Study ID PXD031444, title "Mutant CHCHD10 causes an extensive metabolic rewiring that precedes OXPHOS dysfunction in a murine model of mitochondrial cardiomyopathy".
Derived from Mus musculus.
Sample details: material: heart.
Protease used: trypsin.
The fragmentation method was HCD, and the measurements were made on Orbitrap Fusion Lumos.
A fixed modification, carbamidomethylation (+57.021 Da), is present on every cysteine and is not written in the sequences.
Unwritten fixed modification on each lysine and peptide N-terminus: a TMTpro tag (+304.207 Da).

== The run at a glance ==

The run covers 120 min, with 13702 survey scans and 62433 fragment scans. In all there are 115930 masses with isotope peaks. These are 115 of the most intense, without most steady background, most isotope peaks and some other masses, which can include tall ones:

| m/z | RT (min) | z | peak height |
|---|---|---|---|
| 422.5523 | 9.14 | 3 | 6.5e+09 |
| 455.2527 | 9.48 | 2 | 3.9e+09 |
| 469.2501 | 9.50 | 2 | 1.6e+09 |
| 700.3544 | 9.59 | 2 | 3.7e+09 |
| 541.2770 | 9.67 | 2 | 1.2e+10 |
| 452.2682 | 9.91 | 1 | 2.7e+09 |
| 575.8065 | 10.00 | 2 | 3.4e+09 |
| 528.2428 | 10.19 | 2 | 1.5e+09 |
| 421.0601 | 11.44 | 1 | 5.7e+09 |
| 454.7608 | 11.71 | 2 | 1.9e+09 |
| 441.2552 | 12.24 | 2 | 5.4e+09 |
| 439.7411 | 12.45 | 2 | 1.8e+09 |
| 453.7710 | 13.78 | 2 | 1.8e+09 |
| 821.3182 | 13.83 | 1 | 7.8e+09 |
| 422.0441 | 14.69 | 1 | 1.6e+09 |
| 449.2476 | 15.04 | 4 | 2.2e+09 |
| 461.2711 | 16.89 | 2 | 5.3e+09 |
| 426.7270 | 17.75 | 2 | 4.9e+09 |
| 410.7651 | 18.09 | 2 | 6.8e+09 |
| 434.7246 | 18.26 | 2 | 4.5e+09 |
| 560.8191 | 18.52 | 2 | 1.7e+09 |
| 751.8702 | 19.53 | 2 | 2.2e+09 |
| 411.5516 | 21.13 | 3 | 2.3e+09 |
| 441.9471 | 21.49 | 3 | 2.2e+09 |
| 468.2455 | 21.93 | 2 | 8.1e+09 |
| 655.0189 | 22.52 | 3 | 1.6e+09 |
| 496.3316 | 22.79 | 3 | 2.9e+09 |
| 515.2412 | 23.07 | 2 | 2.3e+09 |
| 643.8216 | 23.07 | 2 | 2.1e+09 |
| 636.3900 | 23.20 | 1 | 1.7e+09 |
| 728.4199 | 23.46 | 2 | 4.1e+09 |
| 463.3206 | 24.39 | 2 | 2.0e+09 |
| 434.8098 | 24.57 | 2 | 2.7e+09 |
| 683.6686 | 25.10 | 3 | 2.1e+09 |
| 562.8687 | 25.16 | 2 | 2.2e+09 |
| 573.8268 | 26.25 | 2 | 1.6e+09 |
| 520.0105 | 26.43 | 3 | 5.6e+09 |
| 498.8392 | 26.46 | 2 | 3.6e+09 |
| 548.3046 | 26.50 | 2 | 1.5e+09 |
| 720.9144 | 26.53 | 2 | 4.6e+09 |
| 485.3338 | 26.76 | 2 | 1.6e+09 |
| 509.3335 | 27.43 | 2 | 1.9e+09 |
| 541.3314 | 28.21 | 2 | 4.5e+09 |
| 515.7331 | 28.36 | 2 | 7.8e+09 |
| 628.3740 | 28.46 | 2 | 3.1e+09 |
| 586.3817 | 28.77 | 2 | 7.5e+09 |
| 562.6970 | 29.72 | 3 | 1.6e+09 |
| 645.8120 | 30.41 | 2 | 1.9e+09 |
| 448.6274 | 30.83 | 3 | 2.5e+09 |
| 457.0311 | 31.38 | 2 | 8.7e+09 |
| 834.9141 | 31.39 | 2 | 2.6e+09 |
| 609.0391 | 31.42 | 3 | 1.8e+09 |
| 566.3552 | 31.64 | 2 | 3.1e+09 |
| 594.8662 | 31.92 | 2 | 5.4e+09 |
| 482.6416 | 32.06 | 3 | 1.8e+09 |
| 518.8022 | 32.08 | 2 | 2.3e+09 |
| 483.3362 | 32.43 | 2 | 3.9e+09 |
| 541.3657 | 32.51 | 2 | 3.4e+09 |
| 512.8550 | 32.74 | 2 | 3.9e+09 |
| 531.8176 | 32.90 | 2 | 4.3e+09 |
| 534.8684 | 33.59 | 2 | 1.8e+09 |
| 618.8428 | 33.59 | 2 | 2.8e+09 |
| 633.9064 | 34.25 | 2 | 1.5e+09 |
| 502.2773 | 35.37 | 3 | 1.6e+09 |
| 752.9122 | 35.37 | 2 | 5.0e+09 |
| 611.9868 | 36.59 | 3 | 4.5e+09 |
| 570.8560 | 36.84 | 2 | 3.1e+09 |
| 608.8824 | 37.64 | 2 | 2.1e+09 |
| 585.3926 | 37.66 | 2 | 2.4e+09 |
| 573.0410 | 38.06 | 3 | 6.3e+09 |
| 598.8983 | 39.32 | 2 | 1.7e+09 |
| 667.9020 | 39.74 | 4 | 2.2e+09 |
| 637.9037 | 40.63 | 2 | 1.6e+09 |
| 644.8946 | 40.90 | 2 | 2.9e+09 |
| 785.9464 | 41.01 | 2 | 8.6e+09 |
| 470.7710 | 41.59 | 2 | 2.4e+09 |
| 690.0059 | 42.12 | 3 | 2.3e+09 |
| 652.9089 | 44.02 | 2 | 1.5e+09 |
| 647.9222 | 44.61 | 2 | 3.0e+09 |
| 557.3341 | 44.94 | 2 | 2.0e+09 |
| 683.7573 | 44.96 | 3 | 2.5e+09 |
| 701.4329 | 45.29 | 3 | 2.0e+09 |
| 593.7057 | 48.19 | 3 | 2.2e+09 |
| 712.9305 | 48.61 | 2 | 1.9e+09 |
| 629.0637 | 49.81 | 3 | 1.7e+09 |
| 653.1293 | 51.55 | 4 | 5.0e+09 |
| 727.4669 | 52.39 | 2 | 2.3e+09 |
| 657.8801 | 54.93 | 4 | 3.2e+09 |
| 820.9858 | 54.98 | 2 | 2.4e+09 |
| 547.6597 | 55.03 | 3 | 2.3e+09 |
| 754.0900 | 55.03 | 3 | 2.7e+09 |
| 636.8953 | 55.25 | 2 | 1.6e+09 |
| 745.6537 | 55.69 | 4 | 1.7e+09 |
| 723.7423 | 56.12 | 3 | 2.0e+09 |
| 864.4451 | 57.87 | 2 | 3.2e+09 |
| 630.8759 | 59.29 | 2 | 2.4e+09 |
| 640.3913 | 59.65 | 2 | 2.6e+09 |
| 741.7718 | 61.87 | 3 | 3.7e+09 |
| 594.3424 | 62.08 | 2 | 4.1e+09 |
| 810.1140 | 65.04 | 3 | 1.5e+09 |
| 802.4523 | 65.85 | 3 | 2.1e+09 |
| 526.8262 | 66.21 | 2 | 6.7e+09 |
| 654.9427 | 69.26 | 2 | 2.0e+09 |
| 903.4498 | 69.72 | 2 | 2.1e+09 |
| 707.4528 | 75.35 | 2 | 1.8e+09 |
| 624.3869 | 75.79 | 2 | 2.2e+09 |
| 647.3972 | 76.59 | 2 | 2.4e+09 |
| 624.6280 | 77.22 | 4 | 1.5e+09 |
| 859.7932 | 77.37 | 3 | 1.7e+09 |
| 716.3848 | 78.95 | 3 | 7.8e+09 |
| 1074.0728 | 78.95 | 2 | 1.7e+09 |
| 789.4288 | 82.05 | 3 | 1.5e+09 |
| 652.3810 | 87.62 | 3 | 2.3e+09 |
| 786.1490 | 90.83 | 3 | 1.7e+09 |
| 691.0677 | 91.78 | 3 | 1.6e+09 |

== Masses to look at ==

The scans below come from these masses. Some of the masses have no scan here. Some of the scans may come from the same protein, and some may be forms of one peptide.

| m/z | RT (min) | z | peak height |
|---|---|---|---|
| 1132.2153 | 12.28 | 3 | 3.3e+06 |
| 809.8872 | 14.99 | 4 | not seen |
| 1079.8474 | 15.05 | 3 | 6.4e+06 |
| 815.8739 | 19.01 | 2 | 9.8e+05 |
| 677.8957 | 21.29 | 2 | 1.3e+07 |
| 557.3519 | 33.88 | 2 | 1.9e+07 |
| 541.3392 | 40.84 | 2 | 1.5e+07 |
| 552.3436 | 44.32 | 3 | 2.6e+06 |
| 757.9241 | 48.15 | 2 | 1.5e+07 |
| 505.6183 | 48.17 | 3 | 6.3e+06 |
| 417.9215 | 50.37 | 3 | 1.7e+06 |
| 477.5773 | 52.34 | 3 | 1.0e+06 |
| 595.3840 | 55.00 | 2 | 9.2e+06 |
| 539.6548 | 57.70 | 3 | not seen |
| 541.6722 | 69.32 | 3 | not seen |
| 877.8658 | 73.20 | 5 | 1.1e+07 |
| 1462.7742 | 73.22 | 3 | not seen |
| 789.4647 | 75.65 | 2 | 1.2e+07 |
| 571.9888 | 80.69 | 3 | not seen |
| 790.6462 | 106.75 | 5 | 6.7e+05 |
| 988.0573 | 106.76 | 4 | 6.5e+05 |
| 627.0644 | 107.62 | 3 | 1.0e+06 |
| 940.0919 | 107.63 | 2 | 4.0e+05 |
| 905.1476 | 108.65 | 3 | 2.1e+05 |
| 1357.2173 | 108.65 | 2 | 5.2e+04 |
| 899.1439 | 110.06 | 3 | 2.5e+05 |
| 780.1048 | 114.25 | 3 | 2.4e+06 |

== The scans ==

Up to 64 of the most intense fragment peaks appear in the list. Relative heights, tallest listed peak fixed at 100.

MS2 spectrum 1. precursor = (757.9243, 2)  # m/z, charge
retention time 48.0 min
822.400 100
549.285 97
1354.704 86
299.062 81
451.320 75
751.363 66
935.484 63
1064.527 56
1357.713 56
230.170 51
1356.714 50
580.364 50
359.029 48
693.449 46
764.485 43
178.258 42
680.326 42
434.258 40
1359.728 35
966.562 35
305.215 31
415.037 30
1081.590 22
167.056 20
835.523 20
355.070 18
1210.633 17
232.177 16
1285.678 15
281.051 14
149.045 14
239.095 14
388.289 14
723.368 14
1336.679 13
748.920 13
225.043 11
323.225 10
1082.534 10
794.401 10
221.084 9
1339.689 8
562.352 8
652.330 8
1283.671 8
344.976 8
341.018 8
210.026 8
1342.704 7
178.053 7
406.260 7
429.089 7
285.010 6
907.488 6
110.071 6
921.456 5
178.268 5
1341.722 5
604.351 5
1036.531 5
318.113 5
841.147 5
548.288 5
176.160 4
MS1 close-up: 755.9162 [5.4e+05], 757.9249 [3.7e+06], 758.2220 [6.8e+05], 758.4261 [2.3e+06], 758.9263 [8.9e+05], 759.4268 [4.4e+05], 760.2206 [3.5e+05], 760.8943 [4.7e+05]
Proposed sequence: EDMAALEK
Reliability: 0.99
From: Tubulin alpha-1A chain (Tuba1a, P68369) (or a close relative)
Labelled peaks: 822.40 (b5), 549.29 (b2), 451.32 (y1), 751.36 (b4), 935.48 (b6), 1064.53 (b7), 580.36 (y2), 693.45 (y3), 764.49 (y4), 680.33 (b3), 434.26 (b1), 966.56 (y6), 305.22 (cleaved tag), 1081.59 (y7), 835.52 (y5), 723.37 (a4), 748.92 (prec-H2O 2+), 794.40 (a5), 562.35 (y2-H2O), 652.33 (a3), 406.26 (a1), 907.49 (a6), 1036.53 (a7), 318.11 (internal DMA)

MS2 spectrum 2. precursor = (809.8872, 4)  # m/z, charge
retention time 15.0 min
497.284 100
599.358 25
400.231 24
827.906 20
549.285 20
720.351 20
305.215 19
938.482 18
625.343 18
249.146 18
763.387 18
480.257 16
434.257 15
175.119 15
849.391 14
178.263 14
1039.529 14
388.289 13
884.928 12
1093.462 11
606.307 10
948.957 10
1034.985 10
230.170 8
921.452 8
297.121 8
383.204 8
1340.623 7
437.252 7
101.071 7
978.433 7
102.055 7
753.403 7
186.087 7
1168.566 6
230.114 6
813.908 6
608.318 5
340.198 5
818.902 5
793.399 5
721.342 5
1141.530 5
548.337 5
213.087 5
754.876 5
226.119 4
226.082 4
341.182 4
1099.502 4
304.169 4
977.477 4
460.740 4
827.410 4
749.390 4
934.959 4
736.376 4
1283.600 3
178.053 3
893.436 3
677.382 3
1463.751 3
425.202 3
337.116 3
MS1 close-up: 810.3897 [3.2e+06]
Proposed sequence: EDGNEEDKENQGDETQGQQPPQR
Reliability: 0.99
From: Y-box-binding protein 1 (Ybx1, P62960)
Labelled peaks: 497.28 (y4), 400.23 (y3), 827.91 (b9 2+), 549.29 (b2), 720.35 (b4), 305.22 (cleaved tag), 938.48 (y8), 625.34 (y5), 249.15 (y4 2+), 763.39 (b8 2+), 480.26 (y4-NH3), 434.26 (b1), 175.12 (y1), 849.39 (b5), 1039.53 (y9), 884.93 (b10 2+), 1093.46 (b7), 606.31 (b3), 948.96 (b11 2+), 1034.99 (b13 2+), 921.45 (y8-NH3), 383.20 (y3-NH3), 1340.62 (y12), 101.07 (immonium Q), 978.43 (b6), 102.06 (immonium E), 753.40 (y6), 186.09 (internal QG), 1168.57 (y10), 230.11 (internal TQ), 608.32 (y5-NH3), 818.90 (b9-H2O 2+), 793.40 (y7-NH3), 548.34 (internal DK), 754.88 (b8-NH3 2+), 226.12 (internal QP), 1099.50 (b14 2+), 977.48 (b12 2+), 736.38 (y6-NH3), 1283.60 (y11), 677.38 (internal EDK)

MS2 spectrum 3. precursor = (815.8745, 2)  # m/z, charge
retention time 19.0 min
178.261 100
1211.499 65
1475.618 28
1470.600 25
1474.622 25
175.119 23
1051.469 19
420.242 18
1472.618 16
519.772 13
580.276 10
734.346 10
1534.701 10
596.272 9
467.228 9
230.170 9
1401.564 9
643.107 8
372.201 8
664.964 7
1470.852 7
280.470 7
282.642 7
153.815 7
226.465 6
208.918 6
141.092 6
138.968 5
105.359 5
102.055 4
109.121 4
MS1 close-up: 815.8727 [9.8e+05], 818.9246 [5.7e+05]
Proposed sequence: DCPGTAEEYER
Reliability: 0.85
From: Cytoplasmic FMR1-interacting protein 2 (Cyfip2, Q5SQX6)
Labelled peaks: 1211.50 (y10), 175.12 (y1), 1051.47 (y9), 420.24 (b1), 580.28 (b2), 734.35 (b4), 596.27 (y4), 467.23 (y3), 102.06 (immonium E)

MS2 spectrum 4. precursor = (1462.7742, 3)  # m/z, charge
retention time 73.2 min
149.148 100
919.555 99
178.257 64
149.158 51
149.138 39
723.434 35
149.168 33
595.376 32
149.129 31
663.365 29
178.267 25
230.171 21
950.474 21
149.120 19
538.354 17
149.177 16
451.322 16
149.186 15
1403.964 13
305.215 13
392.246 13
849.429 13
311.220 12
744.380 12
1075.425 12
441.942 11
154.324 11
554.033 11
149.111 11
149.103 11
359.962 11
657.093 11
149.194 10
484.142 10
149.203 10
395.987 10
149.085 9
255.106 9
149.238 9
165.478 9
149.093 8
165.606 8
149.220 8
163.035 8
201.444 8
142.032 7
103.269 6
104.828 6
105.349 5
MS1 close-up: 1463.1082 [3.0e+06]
Proposed sequence: SVGDGETVEFDVVEGEKGAEAANVTGPGGVPVQGSK isolated at M+1
Reliability: 0.85
From: Y-box-binding protein 1 (Ybx1, P62960)
Labelled peaks: 919.56 (y6), 723.43 (y4), 595.38 (y3), 663.37 (b4), 950.47 (b7), 538.35 (y2), 451.32 (y1), 305.22 (cleaved tag), 392.25 (b1), 849.43 (b6)

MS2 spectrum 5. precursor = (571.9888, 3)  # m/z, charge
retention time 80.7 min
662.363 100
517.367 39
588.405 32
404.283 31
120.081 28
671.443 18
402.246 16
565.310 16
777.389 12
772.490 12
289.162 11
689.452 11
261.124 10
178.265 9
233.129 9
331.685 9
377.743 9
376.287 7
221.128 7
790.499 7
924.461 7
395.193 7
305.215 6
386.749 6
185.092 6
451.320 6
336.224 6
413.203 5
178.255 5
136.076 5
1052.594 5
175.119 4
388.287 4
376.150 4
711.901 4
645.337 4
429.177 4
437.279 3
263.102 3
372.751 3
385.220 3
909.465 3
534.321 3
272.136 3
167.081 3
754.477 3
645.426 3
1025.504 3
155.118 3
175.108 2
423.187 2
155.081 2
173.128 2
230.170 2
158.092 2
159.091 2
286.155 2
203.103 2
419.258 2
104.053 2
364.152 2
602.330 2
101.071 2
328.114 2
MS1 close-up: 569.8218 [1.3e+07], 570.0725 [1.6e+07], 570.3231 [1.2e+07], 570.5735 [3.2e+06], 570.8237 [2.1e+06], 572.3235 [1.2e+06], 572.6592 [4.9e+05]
Proposed sequence: VLATTFDPYLGGR
Reliability: 0.99
From: Heat shock 70 kDa protein 4L (Hspa4l, P48722)
Labelled peaks: 662.36 (y6), 517.37 (b2), 588.41 (b3), 404.28 (b1), 120.08 (immonium F), 671.44 (b4-H2O), 402.25 (y4), 565.31 (y5), 777.39 (y7), 772.49 (b5-H2O), 289.16 (y3), 689.45 (b4), 261.12 (internal PY), 233.13 (internal PY-CO), 331.69 (y6 2+), 376.29 (a1), 790.50 (b5), 924.46 (y8), 305.22 (cleaved tag), 185.09 (internal TT-H2O), 136.08 (immonium Y), 1052.59 (b7), 175.12 (y1), 376.15 (internal DPY), 645.34 (y6-NH3), 263.10 (internal FD), 385.22 (y4-NH3), 272.14 (y3-NH3), 1025.50 (y9), 175.11 (internal TT-CO), 158.09 (y1-NH3), 203.10 (internal TT), 364.15 (internal TFD)

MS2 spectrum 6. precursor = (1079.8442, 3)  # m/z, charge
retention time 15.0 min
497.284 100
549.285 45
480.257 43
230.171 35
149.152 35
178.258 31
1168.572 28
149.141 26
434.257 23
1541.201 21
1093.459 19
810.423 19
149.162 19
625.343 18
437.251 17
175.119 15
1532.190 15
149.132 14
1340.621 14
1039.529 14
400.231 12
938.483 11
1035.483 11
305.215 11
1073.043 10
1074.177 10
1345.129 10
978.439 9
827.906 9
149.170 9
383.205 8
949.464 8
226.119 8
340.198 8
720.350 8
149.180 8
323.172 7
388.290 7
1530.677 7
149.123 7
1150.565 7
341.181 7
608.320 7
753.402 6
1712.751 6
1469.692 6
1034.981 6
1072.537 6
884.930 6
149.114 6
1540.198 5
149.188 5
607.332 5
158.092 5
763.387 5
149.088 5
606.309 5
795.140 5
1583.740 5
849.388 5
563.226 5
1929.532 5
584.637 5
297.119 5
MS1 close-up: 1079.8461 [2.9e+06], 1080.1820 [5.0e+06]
Proposed sequence: EDGNEEDKENQGDETQGQQPPQR isolated at M+1
Reliability: 0.45
Could also be: EDGNEEDKENQ[Deamidated]GDETQGQQPPQR, 0.40; EDGNEEDKEN[Deamidated]QGDETQGQQPPQR, 0.05
From: Y-box-binding protein 1 (Ybx1, P62960)
Labelled peaks for the leading candidate: 497.28 (y4), 549.29 (b2), 480.26 (y4-NH3), 1168.57 (y10), 434.26 (b1), 1093.46 (b7), 810.42 (y7), 625.34 (y5), 175.12 (y1), 1340.62 (y12), 1039.53 (y9), 400.23 (y3), 938.48 (y8), 1035.48 (b13 2+ iso1), 305.22 (cleaved tag), 1073.04 (y16 2+ iso1), 978.44 (b6), 827.91 (b9 2+), 383.21 (y3-NH3), 226.12 (internal QP), 720.35 (b4), 323.17 (internal QPP), 1150.57 (y10-H2O), 608.32 (y5-NH3), 753.40 (y6), 1034.98 (b13 2+), 1072.54 (y16 2+), 884.93 (b10 2+), 158.09 (y1-NH3), 763.39 (b8 2+), 606.31 (b3), 849.39 (b5)

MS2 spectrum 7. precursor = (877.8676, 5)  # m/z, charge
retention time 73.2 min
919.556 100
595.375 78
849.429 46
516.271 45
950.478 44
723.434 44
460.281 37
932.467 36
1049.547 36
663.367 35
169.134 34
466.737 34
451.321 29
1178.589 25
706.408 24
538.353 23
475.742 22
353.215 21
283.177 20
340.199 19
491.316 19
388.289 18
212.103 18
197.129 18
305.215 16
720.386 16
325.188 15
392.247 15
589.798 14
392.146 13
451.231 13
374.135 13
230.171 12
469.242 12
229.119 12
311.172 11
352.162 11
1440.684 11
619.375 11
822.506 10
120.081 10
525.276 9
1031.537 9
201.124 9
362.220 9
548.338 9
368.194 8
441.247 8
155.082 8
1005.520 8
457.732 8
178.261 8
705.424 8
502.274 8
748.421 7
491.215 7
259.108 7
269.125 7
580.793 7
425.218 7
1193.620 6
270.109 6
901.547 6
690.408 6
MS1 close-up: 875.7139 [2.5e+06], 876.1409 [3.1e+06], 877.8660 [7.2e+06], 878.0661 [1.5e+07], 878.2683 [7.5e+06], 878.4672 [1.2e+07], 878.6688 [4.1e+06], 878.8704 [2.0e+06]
Proposed sequence: SVGDGETVEFDVVEGEKGAEAANVTGPGGVPVQGSK
Reliability: 0.90
From: Y-box-binding protein 1 (Ybx1, P62960)
Labelled peaks: 919.56 (y6), 595.38 (y3), 849.43 (b6), 950.48 (b7), 723.43 (y4), 460.28 (y6 2+), 932.47 (b7-H2O), 1049.55 (b8), 663.37 (b4), 169.13 (internal VP-CO), 451.32 (y1), 1178.59 (b9), 706.41 (y4-NH3), 538.35 (y2), 353.22 (y4-H2O 2+), 491.32 (b2), 212.10 (internal GPG), 197.13 (internal VP), 305.22 (cleaved tag), 720.39 (b5), 325.19 (internal PVQ), 392.25 (b1), 392.15 (internal EFD), 374.14 (internal EFD-H2O), 469.24 (internal PVQGS), 229.12 (internal VE), 311.17 (internal PGGV), 1440.68 (b11), 619.38 (internal GEK), 822.51 (y5), 120.08 (immonium F), 1031.54 (b8-H2O), 201.12 (internal TV), 362.22 (y4 2+), 548.34 (b3), 155.08 (internal GP), 705.42 (y4-H2O), 748.42 (internal EGEK), 491.22 (internal VEFD), 269.13 (internal GPGG), 1193.62 (b17 2+), 901.55 (y6-H2O), 690.41 (internal EKGA)

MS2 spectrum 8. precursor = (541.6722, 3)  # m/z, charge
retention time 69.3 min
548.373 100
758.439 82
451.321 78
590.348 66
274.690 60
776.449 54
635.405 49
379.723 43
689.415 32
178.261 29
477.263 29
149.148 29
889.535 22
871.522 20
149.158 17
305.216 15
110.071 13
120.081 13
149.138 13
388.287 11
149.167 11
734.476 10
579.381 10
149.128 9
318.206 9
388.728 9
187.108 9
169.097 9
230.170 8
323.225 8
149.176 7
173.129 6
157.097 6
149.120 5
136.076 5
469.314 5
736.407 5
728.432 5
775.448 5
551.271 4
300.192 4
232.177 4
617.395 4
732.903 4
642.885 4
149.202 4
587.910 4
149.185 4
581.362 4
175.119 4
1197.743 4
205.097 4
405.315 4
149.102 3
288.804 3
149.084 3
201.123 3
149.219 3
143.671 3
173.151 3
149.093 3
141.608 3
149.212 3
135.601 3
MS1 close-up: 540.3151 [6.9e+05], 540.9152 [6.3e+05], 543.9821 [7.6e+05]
Proposed sequence: GDIVSLVSPK
Reliability: 0.99
From: Mitochondrial inner membrane protease subunit 2 (Immp2l, Q8BPT6)
Labelled peaks: 548.37 (y2), 758.44 (b5-H2O), 451.32 (y1), 590.35 (b3), 274.69 (y2 2+), 776.45 (b5), 635.41 (y3), 689.42 (b4), 477.26 (b2), 889.54 (b6), 871.52 (b6-H2O), 305.22 (cleaved tag), 734.48 (y4), 318.21 (y3 2+), 187.11 (internal VS), 169.10 (internal VS-H2O), 173.13 (internal SL-CO), 300.19 (internal IVS), 617.40 (y3-H2O), 201.12 (internal SL)

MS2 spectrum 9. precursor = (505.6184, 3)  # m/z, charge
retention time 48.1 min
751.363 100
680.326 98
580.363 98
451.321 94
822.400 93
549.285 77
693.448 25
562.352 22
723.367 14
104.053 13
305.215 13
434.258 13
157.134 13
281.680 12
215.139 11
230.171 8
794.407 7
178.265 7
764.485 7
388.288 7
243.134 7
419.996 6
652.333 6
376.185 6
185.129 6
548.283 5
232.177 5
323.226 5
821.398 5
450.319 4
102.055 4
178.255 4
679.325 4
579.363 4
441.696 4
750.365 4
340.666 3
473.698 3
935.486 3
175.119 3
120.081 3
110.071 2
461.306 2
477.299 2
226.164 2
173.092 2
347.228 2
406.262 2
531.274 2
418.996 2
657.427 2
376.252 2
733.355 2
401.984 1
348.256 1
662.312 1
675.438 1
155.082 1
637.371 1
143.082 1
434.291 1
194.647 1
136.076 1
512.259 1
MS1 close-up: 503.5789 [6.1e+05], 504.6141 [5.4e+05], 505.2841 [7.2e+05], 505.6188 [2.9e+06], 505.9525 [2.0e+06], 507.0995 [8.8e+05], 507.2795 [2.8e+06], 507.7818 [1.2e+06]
The same neutral mass as scan 1, in a different charge state and at about the same time. Shared peaks include that scan's b3, b4, b5, b6, y1, y2, y3 and y4.
Proposed sequence: EDMAALEK
Reliability: 0.99
From: Tubulin alpha-1A chain (Tuba1a, P68369) (or a close relative)
Labelled peaks: 751.36 (b4), 680.33 (b3), 580.36 (y2), 451.32 (y1), 822.40 (b5), 549.29 (b2), 693.45 (y3), 562.35 (y2-H2O), 723.37 (a4), 104.05 (immonium M), 305.22 (cleaved tag), 434.26 (b1), 157.13 (internal AL-CO), 281.68 (y2-H2O 2+), 215.14 (internal LE-CO), 794.41 (a5), 764.49 (y4), 243.13 (internal LE), 652.33 (a3), 185.13 (internal AL), 102.06 (immonium E), 935.49 (b6), 226.16 (y1 2+), 347.23 (y3 2+), 406.26 (a1), 531.27 (b2-H2O), 733.36 (b4-H2O), 662.31 (b3-H2O), 675.44 (y3-H2O), 143.08 (internal AA), 434.29 (y1-NH3)

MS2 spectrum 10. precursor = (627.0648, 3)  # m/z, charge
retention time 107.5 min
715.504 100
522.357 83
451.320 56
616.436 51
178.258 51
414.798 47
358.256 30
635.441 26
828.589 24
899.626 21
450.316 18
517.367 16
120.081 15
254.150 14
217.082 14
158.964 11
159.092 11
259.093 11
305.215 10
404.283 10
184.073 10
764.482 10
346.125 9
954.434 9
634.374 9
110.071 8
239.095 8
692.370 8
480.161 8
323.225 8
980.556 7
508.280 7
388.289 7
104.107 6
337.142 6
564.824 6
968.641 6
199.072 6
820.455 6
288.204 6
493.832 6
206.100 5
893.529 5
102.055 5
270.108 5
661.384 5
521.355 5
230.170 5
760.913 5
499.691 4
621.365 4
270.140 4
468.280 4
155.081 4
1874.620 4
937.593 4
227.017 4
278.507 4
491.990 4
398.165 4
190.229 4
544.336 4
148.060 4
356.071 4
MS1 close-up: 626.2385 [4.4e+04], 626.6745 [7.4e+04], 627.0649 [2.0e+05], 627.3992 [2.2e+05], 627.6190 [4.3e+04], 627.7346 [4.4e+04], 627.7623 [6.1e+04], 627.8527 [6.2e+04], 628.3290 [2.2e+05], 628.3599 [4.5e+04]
Proposed sequence: VLVVLASEELAK
Reliability: 0.99
From: Extended synaptotagmin-2 (Esyt2, Q3TZZ7)
Labelled peaks: 715.50 (b4), 522.36 (y2), 451.32 (y1), 616.44 (b3), 635.44 (y3), 828.59 (b5), 899.63 (b6), 517.37 (b2), 217.08 (internal SE), 259.09 (internal EE), 305.22 (cleaved tag), 404.28 (b1), 764.48 (y4), 346.13 (internal SEE), 980.56 (y6), 968.64 (b7-H2O), 199.07 (internal SE-H2O), 893.53 (y5), 102.06 (immonium E)

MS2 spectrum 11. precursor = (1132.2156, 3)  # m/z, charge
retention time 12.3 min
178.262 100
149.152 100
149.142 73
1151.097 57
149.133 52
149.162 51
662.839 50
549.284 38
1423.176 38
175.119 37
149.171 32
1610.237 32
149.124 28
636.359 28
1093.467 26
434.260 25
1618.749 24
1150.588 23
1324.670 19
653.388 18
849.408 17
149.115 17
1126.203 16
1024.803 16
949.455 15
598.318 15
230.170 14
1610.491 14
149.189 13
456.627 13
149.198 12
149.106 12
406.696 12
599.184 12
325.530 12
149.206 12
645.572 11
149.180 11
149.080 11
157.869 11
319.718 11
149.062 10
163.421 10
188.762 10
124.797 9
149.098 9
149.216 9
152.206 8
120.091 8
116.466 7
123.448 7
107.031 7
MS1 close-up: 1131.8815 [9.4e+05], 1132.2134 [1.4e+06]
Proposed sequence: EDGNEEDKENQGDETQGQQPPQRR isolated at M+2
Reliability: 0.85
From: Y-box-binding protein 1 (Ybx1, P62960)
Labelled peaks: 1151.10 (y17 2+ iso1), 662.84 (y11 2+), 549.28 (b2), 175.12 (y1), 636.36 (y5-NH3), 1093.47 (b7), 434.26 (b1), 1150.59 (y17 2+), 1324.67 (y11), 653.39 (y5), 598.32 (y10 2+)

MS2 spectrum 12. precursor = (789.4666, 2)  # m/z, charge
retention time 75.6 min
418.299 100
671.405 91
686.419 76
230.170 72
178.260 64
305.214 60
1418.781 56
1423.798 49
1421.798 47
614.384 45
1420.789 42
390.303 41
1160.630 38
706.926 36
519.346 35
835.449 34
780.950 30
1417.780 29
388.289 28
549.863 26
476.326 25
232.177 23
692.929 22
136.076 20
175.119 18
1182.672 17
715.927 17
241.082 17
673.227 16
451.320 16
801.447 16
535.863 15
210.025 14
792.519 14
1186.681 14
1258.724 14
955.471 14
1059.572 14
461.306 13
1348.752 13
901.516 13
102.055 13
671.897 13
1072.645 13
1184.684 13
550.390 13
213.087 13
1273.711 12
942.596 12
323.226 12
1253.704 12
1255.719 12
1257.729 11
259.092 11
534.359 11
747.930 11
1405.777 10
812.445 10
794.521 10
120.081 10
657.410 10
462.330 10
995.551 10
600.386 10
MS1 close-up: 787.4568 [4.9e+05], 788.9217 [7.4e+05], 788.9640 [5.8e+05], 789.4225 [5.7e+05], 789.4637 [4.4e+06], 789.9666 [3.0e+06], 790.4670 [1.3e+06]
Proposed sequence: ITYSQMVK
Reliability: 0.90
From: Rab proteins geranylgeranyltransferase component A 2 (Chml, Q9QZD5)
Labelled peaks: 418.30 (b1), 305.21 (cleaved tag), 390.30 (a1), 1160.63 (y7), 519.35 (b2), 780.95 (prec-NH3 2+), 136.08 (immonium Y), 451.32 (y1), 550.39 (y2)

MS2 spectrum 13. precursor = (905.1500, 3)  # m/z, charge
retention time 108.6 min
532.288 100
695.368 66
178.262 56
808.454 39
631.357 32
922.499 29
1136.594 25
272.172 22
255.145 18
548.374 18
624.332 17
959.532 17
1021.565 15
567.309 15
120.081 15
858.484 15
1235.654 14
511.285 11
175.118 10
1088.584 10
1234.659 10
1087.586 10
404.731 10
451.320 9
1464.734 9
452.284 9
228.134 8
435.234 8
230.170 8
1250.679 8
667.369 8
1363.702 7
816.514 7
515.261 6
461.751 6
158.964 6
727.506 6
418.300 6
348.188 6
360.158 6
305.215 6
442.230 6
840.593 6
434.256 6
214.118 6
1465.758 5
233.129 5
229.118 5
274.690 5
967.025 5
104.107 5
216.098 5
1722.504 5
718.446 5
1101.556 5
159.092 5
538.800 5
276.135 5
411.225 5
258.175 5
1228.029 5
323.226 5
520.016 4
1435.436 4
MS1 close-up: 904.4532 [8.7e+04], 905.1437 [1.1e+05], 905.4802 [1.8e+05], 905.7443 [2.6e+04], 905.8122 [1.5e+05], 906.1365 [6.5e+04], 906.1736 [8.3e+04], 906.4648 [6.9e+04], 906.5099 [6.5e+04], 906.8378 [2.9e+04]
Proposed sequence: FDGALNVDLTEFQTNLVPYPR
Reliability: 0.99
From: Tubulin alpha-1A chain (Tuba1a, P68369) (or a close relative)
Labelled peaks: 532.29 (y4), 695.37 (b4), 808.45 (b5), 631.36 (y5), 922.50 (b6), 1136.59 (b8), 272.17 (y2), 255.15 (y2-NH3), 624.33 (b3), 959.53 (y8), 1021.57 (b7), 567.31 (b2), 120.08 (immonium F), 858.48 (y7), 1235.65 (y10 iso1), 175.12 (y1), 1088.58 (y9 iso1), 1234.66 (y10), 1087.59 (y9), 1464.73 (y12), 452.28 (b1), 228.13 (internal LN), 435.23 (y3), 1363.70 (y11), 515.26 (y4-NH3), 305.22 (cleaved tag), 442.23 (internal LNVD), 214.12 (internal NV), 229.12 (internal DL), 216.10 (internal TN), 276.14 (internal FQ)

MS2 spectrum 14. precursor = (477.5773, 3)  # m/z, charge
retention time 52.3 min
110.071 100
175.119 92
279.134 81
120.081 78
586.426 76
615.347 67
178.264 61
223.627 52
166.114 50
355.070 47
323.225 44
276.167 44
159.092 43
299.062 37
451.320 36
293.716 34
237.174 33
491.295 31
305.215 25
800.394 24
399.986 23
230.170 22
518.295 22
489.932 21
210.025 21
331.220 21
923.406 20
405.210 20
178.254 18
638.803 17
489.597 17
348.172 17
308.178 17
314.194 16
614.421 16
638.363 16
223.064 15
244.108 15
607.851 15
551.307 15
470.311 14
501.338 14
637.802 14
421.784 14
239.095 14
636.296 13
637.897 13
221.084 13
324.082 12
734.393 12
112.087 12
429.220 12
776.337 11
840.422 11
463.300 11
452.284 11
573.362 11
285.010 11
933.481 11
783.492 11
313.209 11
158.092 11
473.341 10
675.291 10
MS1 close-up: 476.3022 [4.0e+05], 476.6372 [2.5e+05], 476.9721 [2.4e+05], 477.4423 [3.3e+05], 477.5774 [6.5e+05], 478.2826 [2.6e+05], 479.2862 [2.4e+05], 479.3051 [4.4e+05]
Proposed sequence: WFTMDDRR
Reliability: 0.75
From: ArfGAP with dual PH domains 1 (Adap1, E9PY16), if the peptide is right
Labelled peaks: 175.12 (y1), 120.08 (immonium F), 223.63 (y3 2+), 166.11 (y2 2+), 159.09 (immonium W), 491.30 (b1), 305.22 (cleaved tag), 331.22 (y2), 923.41 (y7-NH3), 314.19 (y2-NH3), 638.36 (b2), 112.09 (immonium R-NH3), 429.22 (y3-NH3), 776.34 (y6-NH3), 463.30 (a1), 313.21 (y2-H2O), 158.09 (y1-NH3), 675.29 (y5-NH3)

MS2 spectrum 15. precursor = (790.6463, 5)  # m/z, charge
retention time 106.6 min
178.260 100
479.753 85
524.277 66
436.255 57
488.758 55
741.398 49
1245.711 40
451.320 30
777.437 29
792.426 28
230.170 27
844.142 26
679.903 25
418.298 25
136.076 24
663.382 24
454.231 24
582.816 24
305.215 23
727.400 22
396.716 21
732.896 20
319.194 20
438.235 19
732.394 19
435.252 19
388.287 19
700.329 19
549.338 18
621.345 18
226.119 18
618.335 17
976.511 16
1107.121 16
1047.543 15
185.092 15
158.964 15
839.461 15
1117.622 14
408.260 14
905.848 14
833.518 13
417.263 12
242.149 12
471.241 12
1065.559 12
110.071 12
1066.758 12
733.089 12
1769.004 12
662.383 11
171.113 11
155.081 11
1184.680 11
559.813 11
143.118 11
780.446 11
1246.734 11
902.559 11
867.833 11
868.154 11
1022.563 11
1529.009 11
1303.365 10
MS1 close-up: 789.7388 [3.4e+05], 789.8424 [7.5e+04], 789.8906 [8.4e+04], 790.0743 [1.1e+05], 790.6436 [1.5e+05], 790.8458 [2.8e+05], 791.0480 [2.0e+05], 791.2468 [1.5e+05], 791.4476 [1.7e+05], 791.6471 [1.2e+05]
Proposed sequence: LMNETTAVALAYGIYKQDLPSLDEKPR
Reliability: 0.90
From: Heat shock 70 kDa protein 4L (Hspa4l, P48722)
Labelled peaks: 1245.71 (y8), 792.43 (b4), 844.14 (y16 3+), 679.90 (y9 2+), 418.30 (b1), 136.08 (immonium Y), 663.38 (b3), 454.23 (internal QDLP), 305.22 (cleaved tag), 549.34 (b2), 976.51 (b6-H2O), 1047.54 (b7-H2O), 839.46 (internal YKQD), 408.26 (y4-H2O 2+), 833.52 (y4), 417.26 (y4 2+), 242.15 (internal AVA), 1065.56 (b7), 733.09 (y13 3+)

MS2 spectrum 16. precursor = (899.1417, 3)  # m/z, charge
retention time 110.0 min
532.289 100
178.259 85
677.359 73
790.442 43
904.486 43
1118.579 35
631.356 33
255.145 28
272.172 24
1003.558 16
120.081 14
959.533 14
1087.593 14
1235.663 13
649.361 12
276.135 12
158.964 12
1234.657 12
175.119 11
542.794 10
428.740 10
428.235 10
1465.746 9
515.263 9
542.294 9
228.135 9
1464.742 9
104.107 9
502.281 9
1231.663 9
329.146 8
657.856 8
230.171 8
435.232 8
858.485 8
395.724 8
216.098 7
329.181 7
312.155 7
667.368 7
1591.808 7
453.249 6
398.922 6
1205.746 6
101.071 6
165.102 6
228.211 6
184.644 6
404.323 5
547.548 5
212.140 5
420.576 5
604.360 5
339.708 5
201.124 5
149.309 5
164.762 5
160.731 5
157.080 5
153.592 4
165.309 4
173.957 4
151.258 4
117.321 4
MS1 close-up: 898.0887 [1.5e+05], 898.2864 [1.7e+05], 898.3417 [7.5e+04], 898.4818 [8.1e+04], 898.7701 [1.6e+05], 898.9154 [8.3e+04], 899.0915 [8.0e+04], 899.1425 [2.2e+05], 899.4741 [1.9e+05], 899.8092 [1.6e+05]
Against scan 13, this peptide measures about 18.02 Da lighter. Shared peaks include scan 13's y3, y4, y5, y7, y8, y9, y10 and y12. Shifted by that mass: that scan's b4 to 677.36, b5 to 790.44, b6 to 904.49, b7 to 1003.56, b8 to 1118.58.
Proposed sequence: FD[Dehydrated]GALNVDLTEFQTNLVPYPR
Reliability: 0.85
From: Tubulin alpha-1A chain (Tuba1a, P68369) (or a close relative)
Labelled peaks: 532.29 (y4), 677.36 (b4), 790.44 (b5), 904.49 (b6), 1118.58 (b8), 631.36 (y5), 255.15 (y2-NH3), 272.17 (y2), 1003.56 (b7), 120.08 (immonium F), 959.53 (y8), 1087.59 (y9), 1235.66 (y10 iso1), 649.36 (a4), 276.14 (internal FQ), 1234.66 (y10), 175.12 (y1), 1465.75 (y12 iso1), 515.26 (y4-NH3), 228.14 (internal LN), 1464.74 (y12), 1231.66 (b9), 329.15 (internal NVD), 435.23 (y3), 858.49 (y7), 216.10 (internal TN), 329.18 (internal TNL), 1591.81 (b12-NH3), 101.07 (immonium Q)

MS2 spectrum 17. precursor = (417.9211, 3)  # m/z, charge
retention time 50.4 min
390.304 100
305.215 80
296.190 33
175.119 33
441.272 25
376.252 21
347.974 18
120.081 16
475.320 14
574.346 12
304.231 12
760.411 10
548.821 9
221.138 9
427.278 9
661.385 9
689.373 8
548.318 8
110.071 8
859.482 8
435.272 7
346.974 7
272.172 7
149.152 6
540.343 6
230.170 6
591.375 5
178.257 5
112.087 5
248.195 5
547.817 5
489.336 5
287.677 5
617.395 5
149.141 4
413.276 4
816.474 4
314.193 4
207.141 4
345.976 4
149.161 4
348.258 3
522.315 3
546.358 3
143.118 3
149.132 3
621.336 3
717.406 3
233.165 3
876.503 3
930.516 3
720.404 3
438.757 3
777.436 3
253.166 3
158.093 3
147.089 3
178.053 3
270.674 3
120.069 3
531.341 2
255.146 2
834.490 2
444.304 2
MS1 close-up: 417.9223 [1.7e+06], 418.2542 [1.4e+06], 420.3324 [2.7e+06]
Proposed sequence: AVADFLRR
Reliability: 0.99
From: Carboxypeptidase B2 (Cpb2, Q9JHH6)
Labelled peaks: 305.22 (cleaved tag), 296.19 (y4 2+), 175.12 (y1), 376.25 (b1), 120.08 (immonium F), 475.32 (b2), 574.35 (y4-NH3), 760.41 (y6-NH3), 427.28 (y3-NH3), 661.39 (b4), 689.37 (y5-NH3), 859.48 (y7-NH3), 591.38 (y4), 112.09 (immonium R-NH3), 287.68 (y4-NH3 2+), 314.19 (y2-NH3), 348.26 (a1), 546.36 (b3), 876.50 (y7), 438.76 (y7 2+), 777.44 (y6), 158.09 (y1-NH3), 444.30 (y3)

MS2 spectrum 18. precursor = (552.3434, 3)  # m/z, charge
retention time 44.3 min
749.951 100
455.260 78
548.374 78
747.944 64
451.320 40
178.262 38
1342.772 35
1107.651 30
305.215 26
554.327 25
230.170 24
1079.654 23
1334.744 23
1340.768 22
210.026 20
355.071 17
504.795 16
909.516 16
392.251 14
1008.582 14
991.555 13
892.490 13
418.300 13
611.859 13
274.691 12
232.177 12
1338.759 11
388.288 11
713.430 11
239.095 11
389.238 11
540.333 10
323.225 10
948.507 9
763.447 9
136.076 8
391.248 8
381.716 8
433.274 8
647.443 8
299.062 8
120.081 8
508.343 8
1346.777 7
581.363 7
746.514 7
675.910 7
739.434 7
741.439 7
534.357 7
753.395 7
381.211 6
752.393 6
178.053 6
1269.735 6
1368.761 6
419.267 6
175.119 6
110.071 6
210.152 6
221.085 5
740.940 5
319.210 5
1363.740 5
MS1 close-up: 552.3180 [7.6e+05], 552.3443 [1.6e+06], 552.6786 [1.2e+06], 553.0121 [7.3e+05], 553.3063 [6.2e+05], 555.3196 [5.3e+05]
Proposed sequence: LYRGDVVPK
Reliability: 0.99
From: Tubulin alpha-1A chain (Tuba1a, P68369) (or a close relative)
Labelled peaks: 455.26 (b5 2+), 548.37 (y2), 451.32 (y1), 1107.65 (b7), 305.22 (cleaved tag), 554.33 (b7 2+), 1079.65 (a7), 504.80 (b6 2+), 909.52 (b5), 1008.58 (b6), 991.56 (b6-NH3), 892.49 (b5-NH3), 418.30 (b1), 274.69 (y2 2+), 389.24 (b4-NH3 2+), 136.08 (immonium Y), 647.44 (y3), 581.36 (b2), 746.51 (y4)

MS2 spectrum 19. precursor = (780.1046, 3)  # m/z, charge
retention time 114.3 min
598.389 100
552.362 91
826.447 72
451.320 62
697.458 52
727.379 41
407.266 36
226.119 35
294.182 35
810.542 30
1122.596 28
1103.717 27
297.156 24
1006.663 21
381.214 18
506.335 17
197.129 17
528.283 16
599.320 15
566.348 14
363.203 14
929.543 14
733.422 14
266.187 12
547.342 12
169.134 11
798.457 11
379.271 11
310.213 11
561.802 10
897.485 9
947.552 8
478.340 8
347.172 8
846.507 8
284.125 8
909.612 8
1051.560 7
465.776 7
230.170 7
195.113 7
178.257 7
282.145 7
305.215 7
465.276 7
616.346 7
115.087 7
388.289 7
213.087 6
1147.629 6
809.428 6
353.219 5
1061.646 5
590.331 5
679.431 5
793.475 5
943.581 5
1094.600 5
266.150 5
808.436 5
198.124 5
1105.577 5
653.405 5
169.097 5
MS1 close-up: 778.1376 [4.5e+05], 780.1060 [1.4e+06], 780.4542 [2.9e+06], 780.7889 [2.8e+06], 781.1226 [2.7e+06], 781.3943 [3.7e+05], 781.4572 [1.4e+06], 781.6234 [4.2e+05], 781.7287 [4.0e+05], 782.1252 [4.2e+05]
Proposed sequence: LEWLTLMPDAANLDK
Reliability: 0.90
From: Extended synaptotagmin-2 (Esyt2, Q3TZZ7)
Labelled peaks: 451.32 (y1), 566.35 (y2), 929.54 (b5-H2O), 733.42 (b3), 547.34 (b2), 947.55 (b5), 846.51 (b4), 305.22 (cleaved tag), 1147.63 (y8), 679.43 (y3), 793.48 (y4)

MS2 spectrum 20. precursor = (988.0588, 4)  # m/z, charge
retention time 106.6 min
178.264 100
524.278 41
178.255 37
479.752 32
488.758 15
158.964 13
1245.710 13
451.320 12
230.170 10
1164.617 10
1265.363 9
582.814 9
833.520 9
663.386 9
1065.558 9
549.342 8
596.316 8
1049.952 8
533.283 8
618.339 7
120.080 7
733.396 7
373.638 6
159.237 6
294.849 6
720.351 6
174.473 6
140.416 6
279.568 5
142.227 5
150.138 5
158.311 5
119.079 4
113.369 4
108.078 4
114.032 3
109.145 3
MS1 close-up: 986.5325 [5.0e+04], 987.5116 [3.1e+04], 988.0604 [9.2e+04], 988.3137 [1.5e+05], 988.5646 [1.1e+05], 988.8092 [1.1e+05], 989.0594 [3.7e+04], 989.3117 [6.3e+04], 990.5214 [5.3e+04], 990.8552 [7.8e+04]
Same neutral mass as scan 15, at another charge and at about the same time. The peaks in common include scan 15's b2, b3, b7, y4 and y8.
Proposed sequence: LMNETTAVALAYGIYKQDLPSLDEKPR
Reliability: 0.60
From: Heat shock 70 kDa protein 4L (Hspa4l, P48722), if the peptide is right
Labelled peaks: 1245.71 (y8), 1164.62 (b8), 833.52 (y4), 663.39 (b3), 1065.56 (b7), 549.34 (b2)

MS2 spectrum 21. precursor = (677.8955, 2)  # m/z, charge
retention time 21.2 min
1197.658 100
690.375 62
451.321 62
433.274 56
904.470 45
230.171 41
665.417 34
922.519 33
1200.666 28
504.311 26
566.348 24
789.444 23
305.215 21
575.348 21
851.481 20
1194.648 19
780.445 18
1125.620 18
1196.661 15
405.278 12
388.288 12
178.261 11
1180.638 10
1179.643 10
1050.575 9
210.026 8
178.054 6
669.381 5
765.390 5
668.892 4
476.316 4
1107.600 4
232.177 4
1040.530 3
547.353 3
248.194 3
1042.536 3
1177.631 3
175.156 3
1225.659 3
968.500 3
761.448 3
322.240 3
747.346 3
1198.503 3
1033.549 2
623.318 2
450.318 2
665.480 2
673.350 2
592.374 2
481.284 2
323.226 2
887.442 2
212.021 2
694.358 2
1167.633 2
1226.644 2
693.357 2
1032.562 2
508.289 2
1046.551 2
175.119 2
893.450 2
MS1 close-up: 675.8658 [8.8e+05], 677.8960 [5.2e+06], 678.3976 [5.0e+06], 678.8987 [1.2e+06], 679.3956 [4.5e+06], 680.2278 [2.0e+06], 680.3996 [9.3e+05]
Proposed sequence: QAADVDK
Reliability: 0.99
From: Flavin reductase (NADPH) (Blvrb, Q923D2)
Labelled peaks: 690.38 (b4), 451.32 (y1), 433.27 (b1), 904.47 (b6), 665.42 (y3), 922.52 (y6), 504.31 (b2), 566.35 (y2), 789.44 (b5), 305.22 (cleaved tag), 575.35 (b3), 851.48 (y5), 780.45 (y4), 405.28 (a1), 669.38 (prec-NH3 2+), 668.89 (prec-H2O 2+), 476.32 (a2), 547.35 (a3), 761.45 (a5), 673.35 (b4-NH3), 887.44 (b6-NH3)

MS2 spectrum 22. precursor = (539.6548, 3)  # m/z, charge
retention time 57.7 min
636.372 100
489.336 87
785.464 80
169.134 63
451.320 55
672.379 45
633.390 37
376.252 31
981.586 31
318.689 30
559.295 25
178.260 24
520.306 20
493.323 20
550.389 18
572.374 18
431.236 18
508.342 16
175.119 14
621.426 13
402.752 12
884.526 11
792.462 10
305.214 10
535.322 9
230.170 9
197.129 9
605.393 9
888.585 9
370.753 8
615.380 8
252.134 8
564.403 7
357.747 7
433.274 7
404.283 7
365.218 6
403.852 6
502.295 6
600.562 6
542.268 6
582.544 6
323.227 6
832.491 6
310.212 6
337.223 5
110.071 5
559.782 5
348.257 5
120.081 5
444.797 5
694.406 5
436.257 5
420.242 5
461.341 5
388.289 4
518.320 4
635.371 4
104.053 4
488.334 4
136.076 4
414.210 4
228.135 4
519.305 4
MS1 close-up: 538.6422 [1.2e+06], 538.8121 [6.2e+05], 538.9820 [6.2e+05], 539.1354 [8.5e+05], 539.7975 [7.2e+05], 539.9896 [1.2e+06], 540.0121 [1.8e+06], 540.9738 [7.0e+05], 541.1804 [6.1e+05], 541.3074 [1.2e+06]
Proposed sequence: ALM[Oxidation]PVLLQGQAR
Reliability: 0.99
From: Phosphatidylserine lipase ABHD16A (Abhd16a, Q9Z1Q2)
Labelled peaks: 636.37 (b3), 489.34 (b2), 785.46 (y7), 169.13 (internal PV-CO), 672.38 (y6), 376.25 (b1), 981.59 (y9), 559.30 (y5), 572.37 (b3-CH4SO), 431.24 (y4), 175.12 (y1), 884.53 (y8), 305.21 (cleaved tag), 197.13 (internal PV), 542.27 (y5-NH3), 832.49 (b5), 310.21 (internal PVL), 348.26 (a1), 461.34 (a2), 518.32 (prec-CH4SO 3+), 104.05 (immonium M), 414.21 (y4-NH3)

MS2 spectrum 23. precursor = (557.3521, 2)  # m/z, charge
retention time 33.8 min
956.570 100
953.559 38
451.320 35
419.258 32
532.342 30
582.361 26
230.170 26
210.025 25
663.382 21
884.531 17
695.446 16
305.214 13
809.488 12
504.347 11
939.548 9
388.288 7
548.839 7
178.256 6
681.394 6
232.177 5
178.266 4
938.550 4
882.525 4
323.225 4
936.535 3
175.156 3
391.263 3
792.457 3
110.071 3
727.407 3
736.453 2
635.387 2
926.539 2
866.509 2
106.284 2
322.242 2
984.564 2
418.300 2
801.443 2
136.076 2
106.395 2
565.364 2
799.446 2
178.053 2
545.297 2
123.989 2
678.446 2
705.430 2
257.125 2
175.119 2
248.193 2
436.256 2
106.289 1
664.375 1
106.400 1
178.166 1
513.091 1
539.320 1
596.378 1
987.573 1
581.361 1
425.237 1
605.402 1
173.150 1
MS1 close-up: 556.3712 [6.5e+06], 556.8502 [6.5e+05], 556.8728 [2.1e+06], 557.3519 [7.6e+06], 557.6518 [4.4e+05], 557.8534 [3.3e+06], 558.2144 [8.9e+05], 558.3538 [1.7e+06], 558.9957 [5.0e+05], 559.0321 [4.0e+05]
Proposed sequence: unassigned

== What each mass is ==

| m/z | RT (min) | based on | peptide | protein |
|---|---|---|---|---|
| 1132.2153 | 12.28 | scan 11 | EDGNEEDKENQGDETQGQQPPQRR isolated at M+2 | Ybx1 |
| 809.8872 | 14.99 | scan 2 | EDGNEEDKENQGDETQGQQPPQR | Ybx1 |
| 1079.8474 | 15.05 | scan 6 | EDGNEEDKENQGDETQGQQPPQR isolated at M+1 (modification uncertain) | Ybx1 |
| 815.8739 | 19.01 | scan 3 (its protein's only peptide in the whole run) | DCPGTAEEYER | Cyfip2 (rests on one peptide) |
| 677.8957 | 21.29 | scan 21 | QAADVDK | Blvrb |
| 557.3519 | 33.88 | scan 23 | not assigned | - |
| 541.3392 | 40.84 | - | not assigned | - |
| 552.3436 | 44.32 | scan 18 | LYRGDVVPK | Tuba1a (or a close relative) |
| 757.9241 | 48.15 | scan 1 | EDMAALEK | Tuba1a (or a close relative) |
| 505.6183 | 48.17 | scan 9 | EDMAALEK | Tuba1a (or a close relative) |
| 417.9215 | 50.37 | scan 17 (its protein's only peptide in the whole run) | AVADFLRR | Cpb2 (rests on one peptide) |
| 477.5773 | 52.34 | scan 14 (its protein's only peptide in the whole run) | WFTMDDRR (uncertain) | Adap1, if the peptide is right (rests on one peptide) |
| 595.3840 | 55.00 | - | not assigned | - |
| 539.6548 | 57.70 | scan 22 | ALM[Oxidation]PVLLQGQAR | Abhd16a |
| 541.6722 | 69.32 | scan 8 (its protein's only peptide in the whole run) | GDIVSLVSPK | Immp2l (rests on one peptide) |
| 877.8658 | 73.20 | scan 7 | SVGDGETVEFDVVEGEKGAEAANVTGPGGVPVQGSK | Ybx1 |
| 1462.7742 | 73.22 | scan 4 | SVGDGETVEFDVVEGEKGAEAANVTGPGGVPVQGSK isolated at M+1 | Ybx1 |
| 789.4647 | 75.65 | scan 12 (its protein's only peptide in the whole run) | ITYSQMVK | Chml (rests on one peptide) |
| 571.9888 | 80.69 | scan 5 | VLATTFDPYLGGR | Hspa4l |
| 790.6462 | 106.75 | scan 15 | LMNETTAVALAYGIYKQDLPSLDEKPR | Hspa4l |
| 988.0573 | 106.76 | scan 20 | LMNETTAVALAYGIYKQDLPSLDEKPR (uncertain) | Hspa4l, if the peptide is right |
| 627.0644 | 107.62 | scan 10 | VLVVLASEELAK | Esyt2 |
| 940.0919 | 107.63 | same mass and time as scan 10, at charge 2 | VLVVLASEELAK | Esyt2 |
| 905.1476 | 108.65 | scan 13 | FDGALNVDLTEFQTNLVPYPR | Tuba1a (or a close relative) |
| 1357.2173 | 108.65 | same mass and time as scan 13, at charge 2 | FDGALNVDLTEFQTNLVPYPR | Tuba1a (or a close relative) |
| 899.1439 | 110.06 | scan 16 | FD[Dehydrated]GALNVDLTEFQTNLVPYPR | Tuba1a (or a close relative) |
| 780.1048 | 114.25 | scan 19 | LEWLTLMPDAANLDK | Esyt2 |

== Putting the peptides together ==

- Scans 1, 9, 13, 16 and 18: 3 peptides of Tubulin alpha-1A chain (Tuba1a, P68369). These scans cover residues 244-264, 318-326 and 423-430 of its 451 residues. Each could also come from a close relative.
- Scans 2, 4, 6, 7 and 11: 3 peptides of Y-box-binding protein 1 (Ybx1, P62960). These scans cover residues 100-135 and 255-278 of its 322 residues.
- Scans 5 and 15: 2 peptides of Heat shock 70 kDa protein 4L (Hspa4l, P48722). These scans cover residues 170-196 and 222-234 of its 838 residues. Scan 20 may belong here too.
- Scans 10 and 19: 2 peptides of Extended synaptotagmin-2 (Esyt2, Q3TZZ7). These scans cover residues 427-441 and 815-826 of its 845 residues.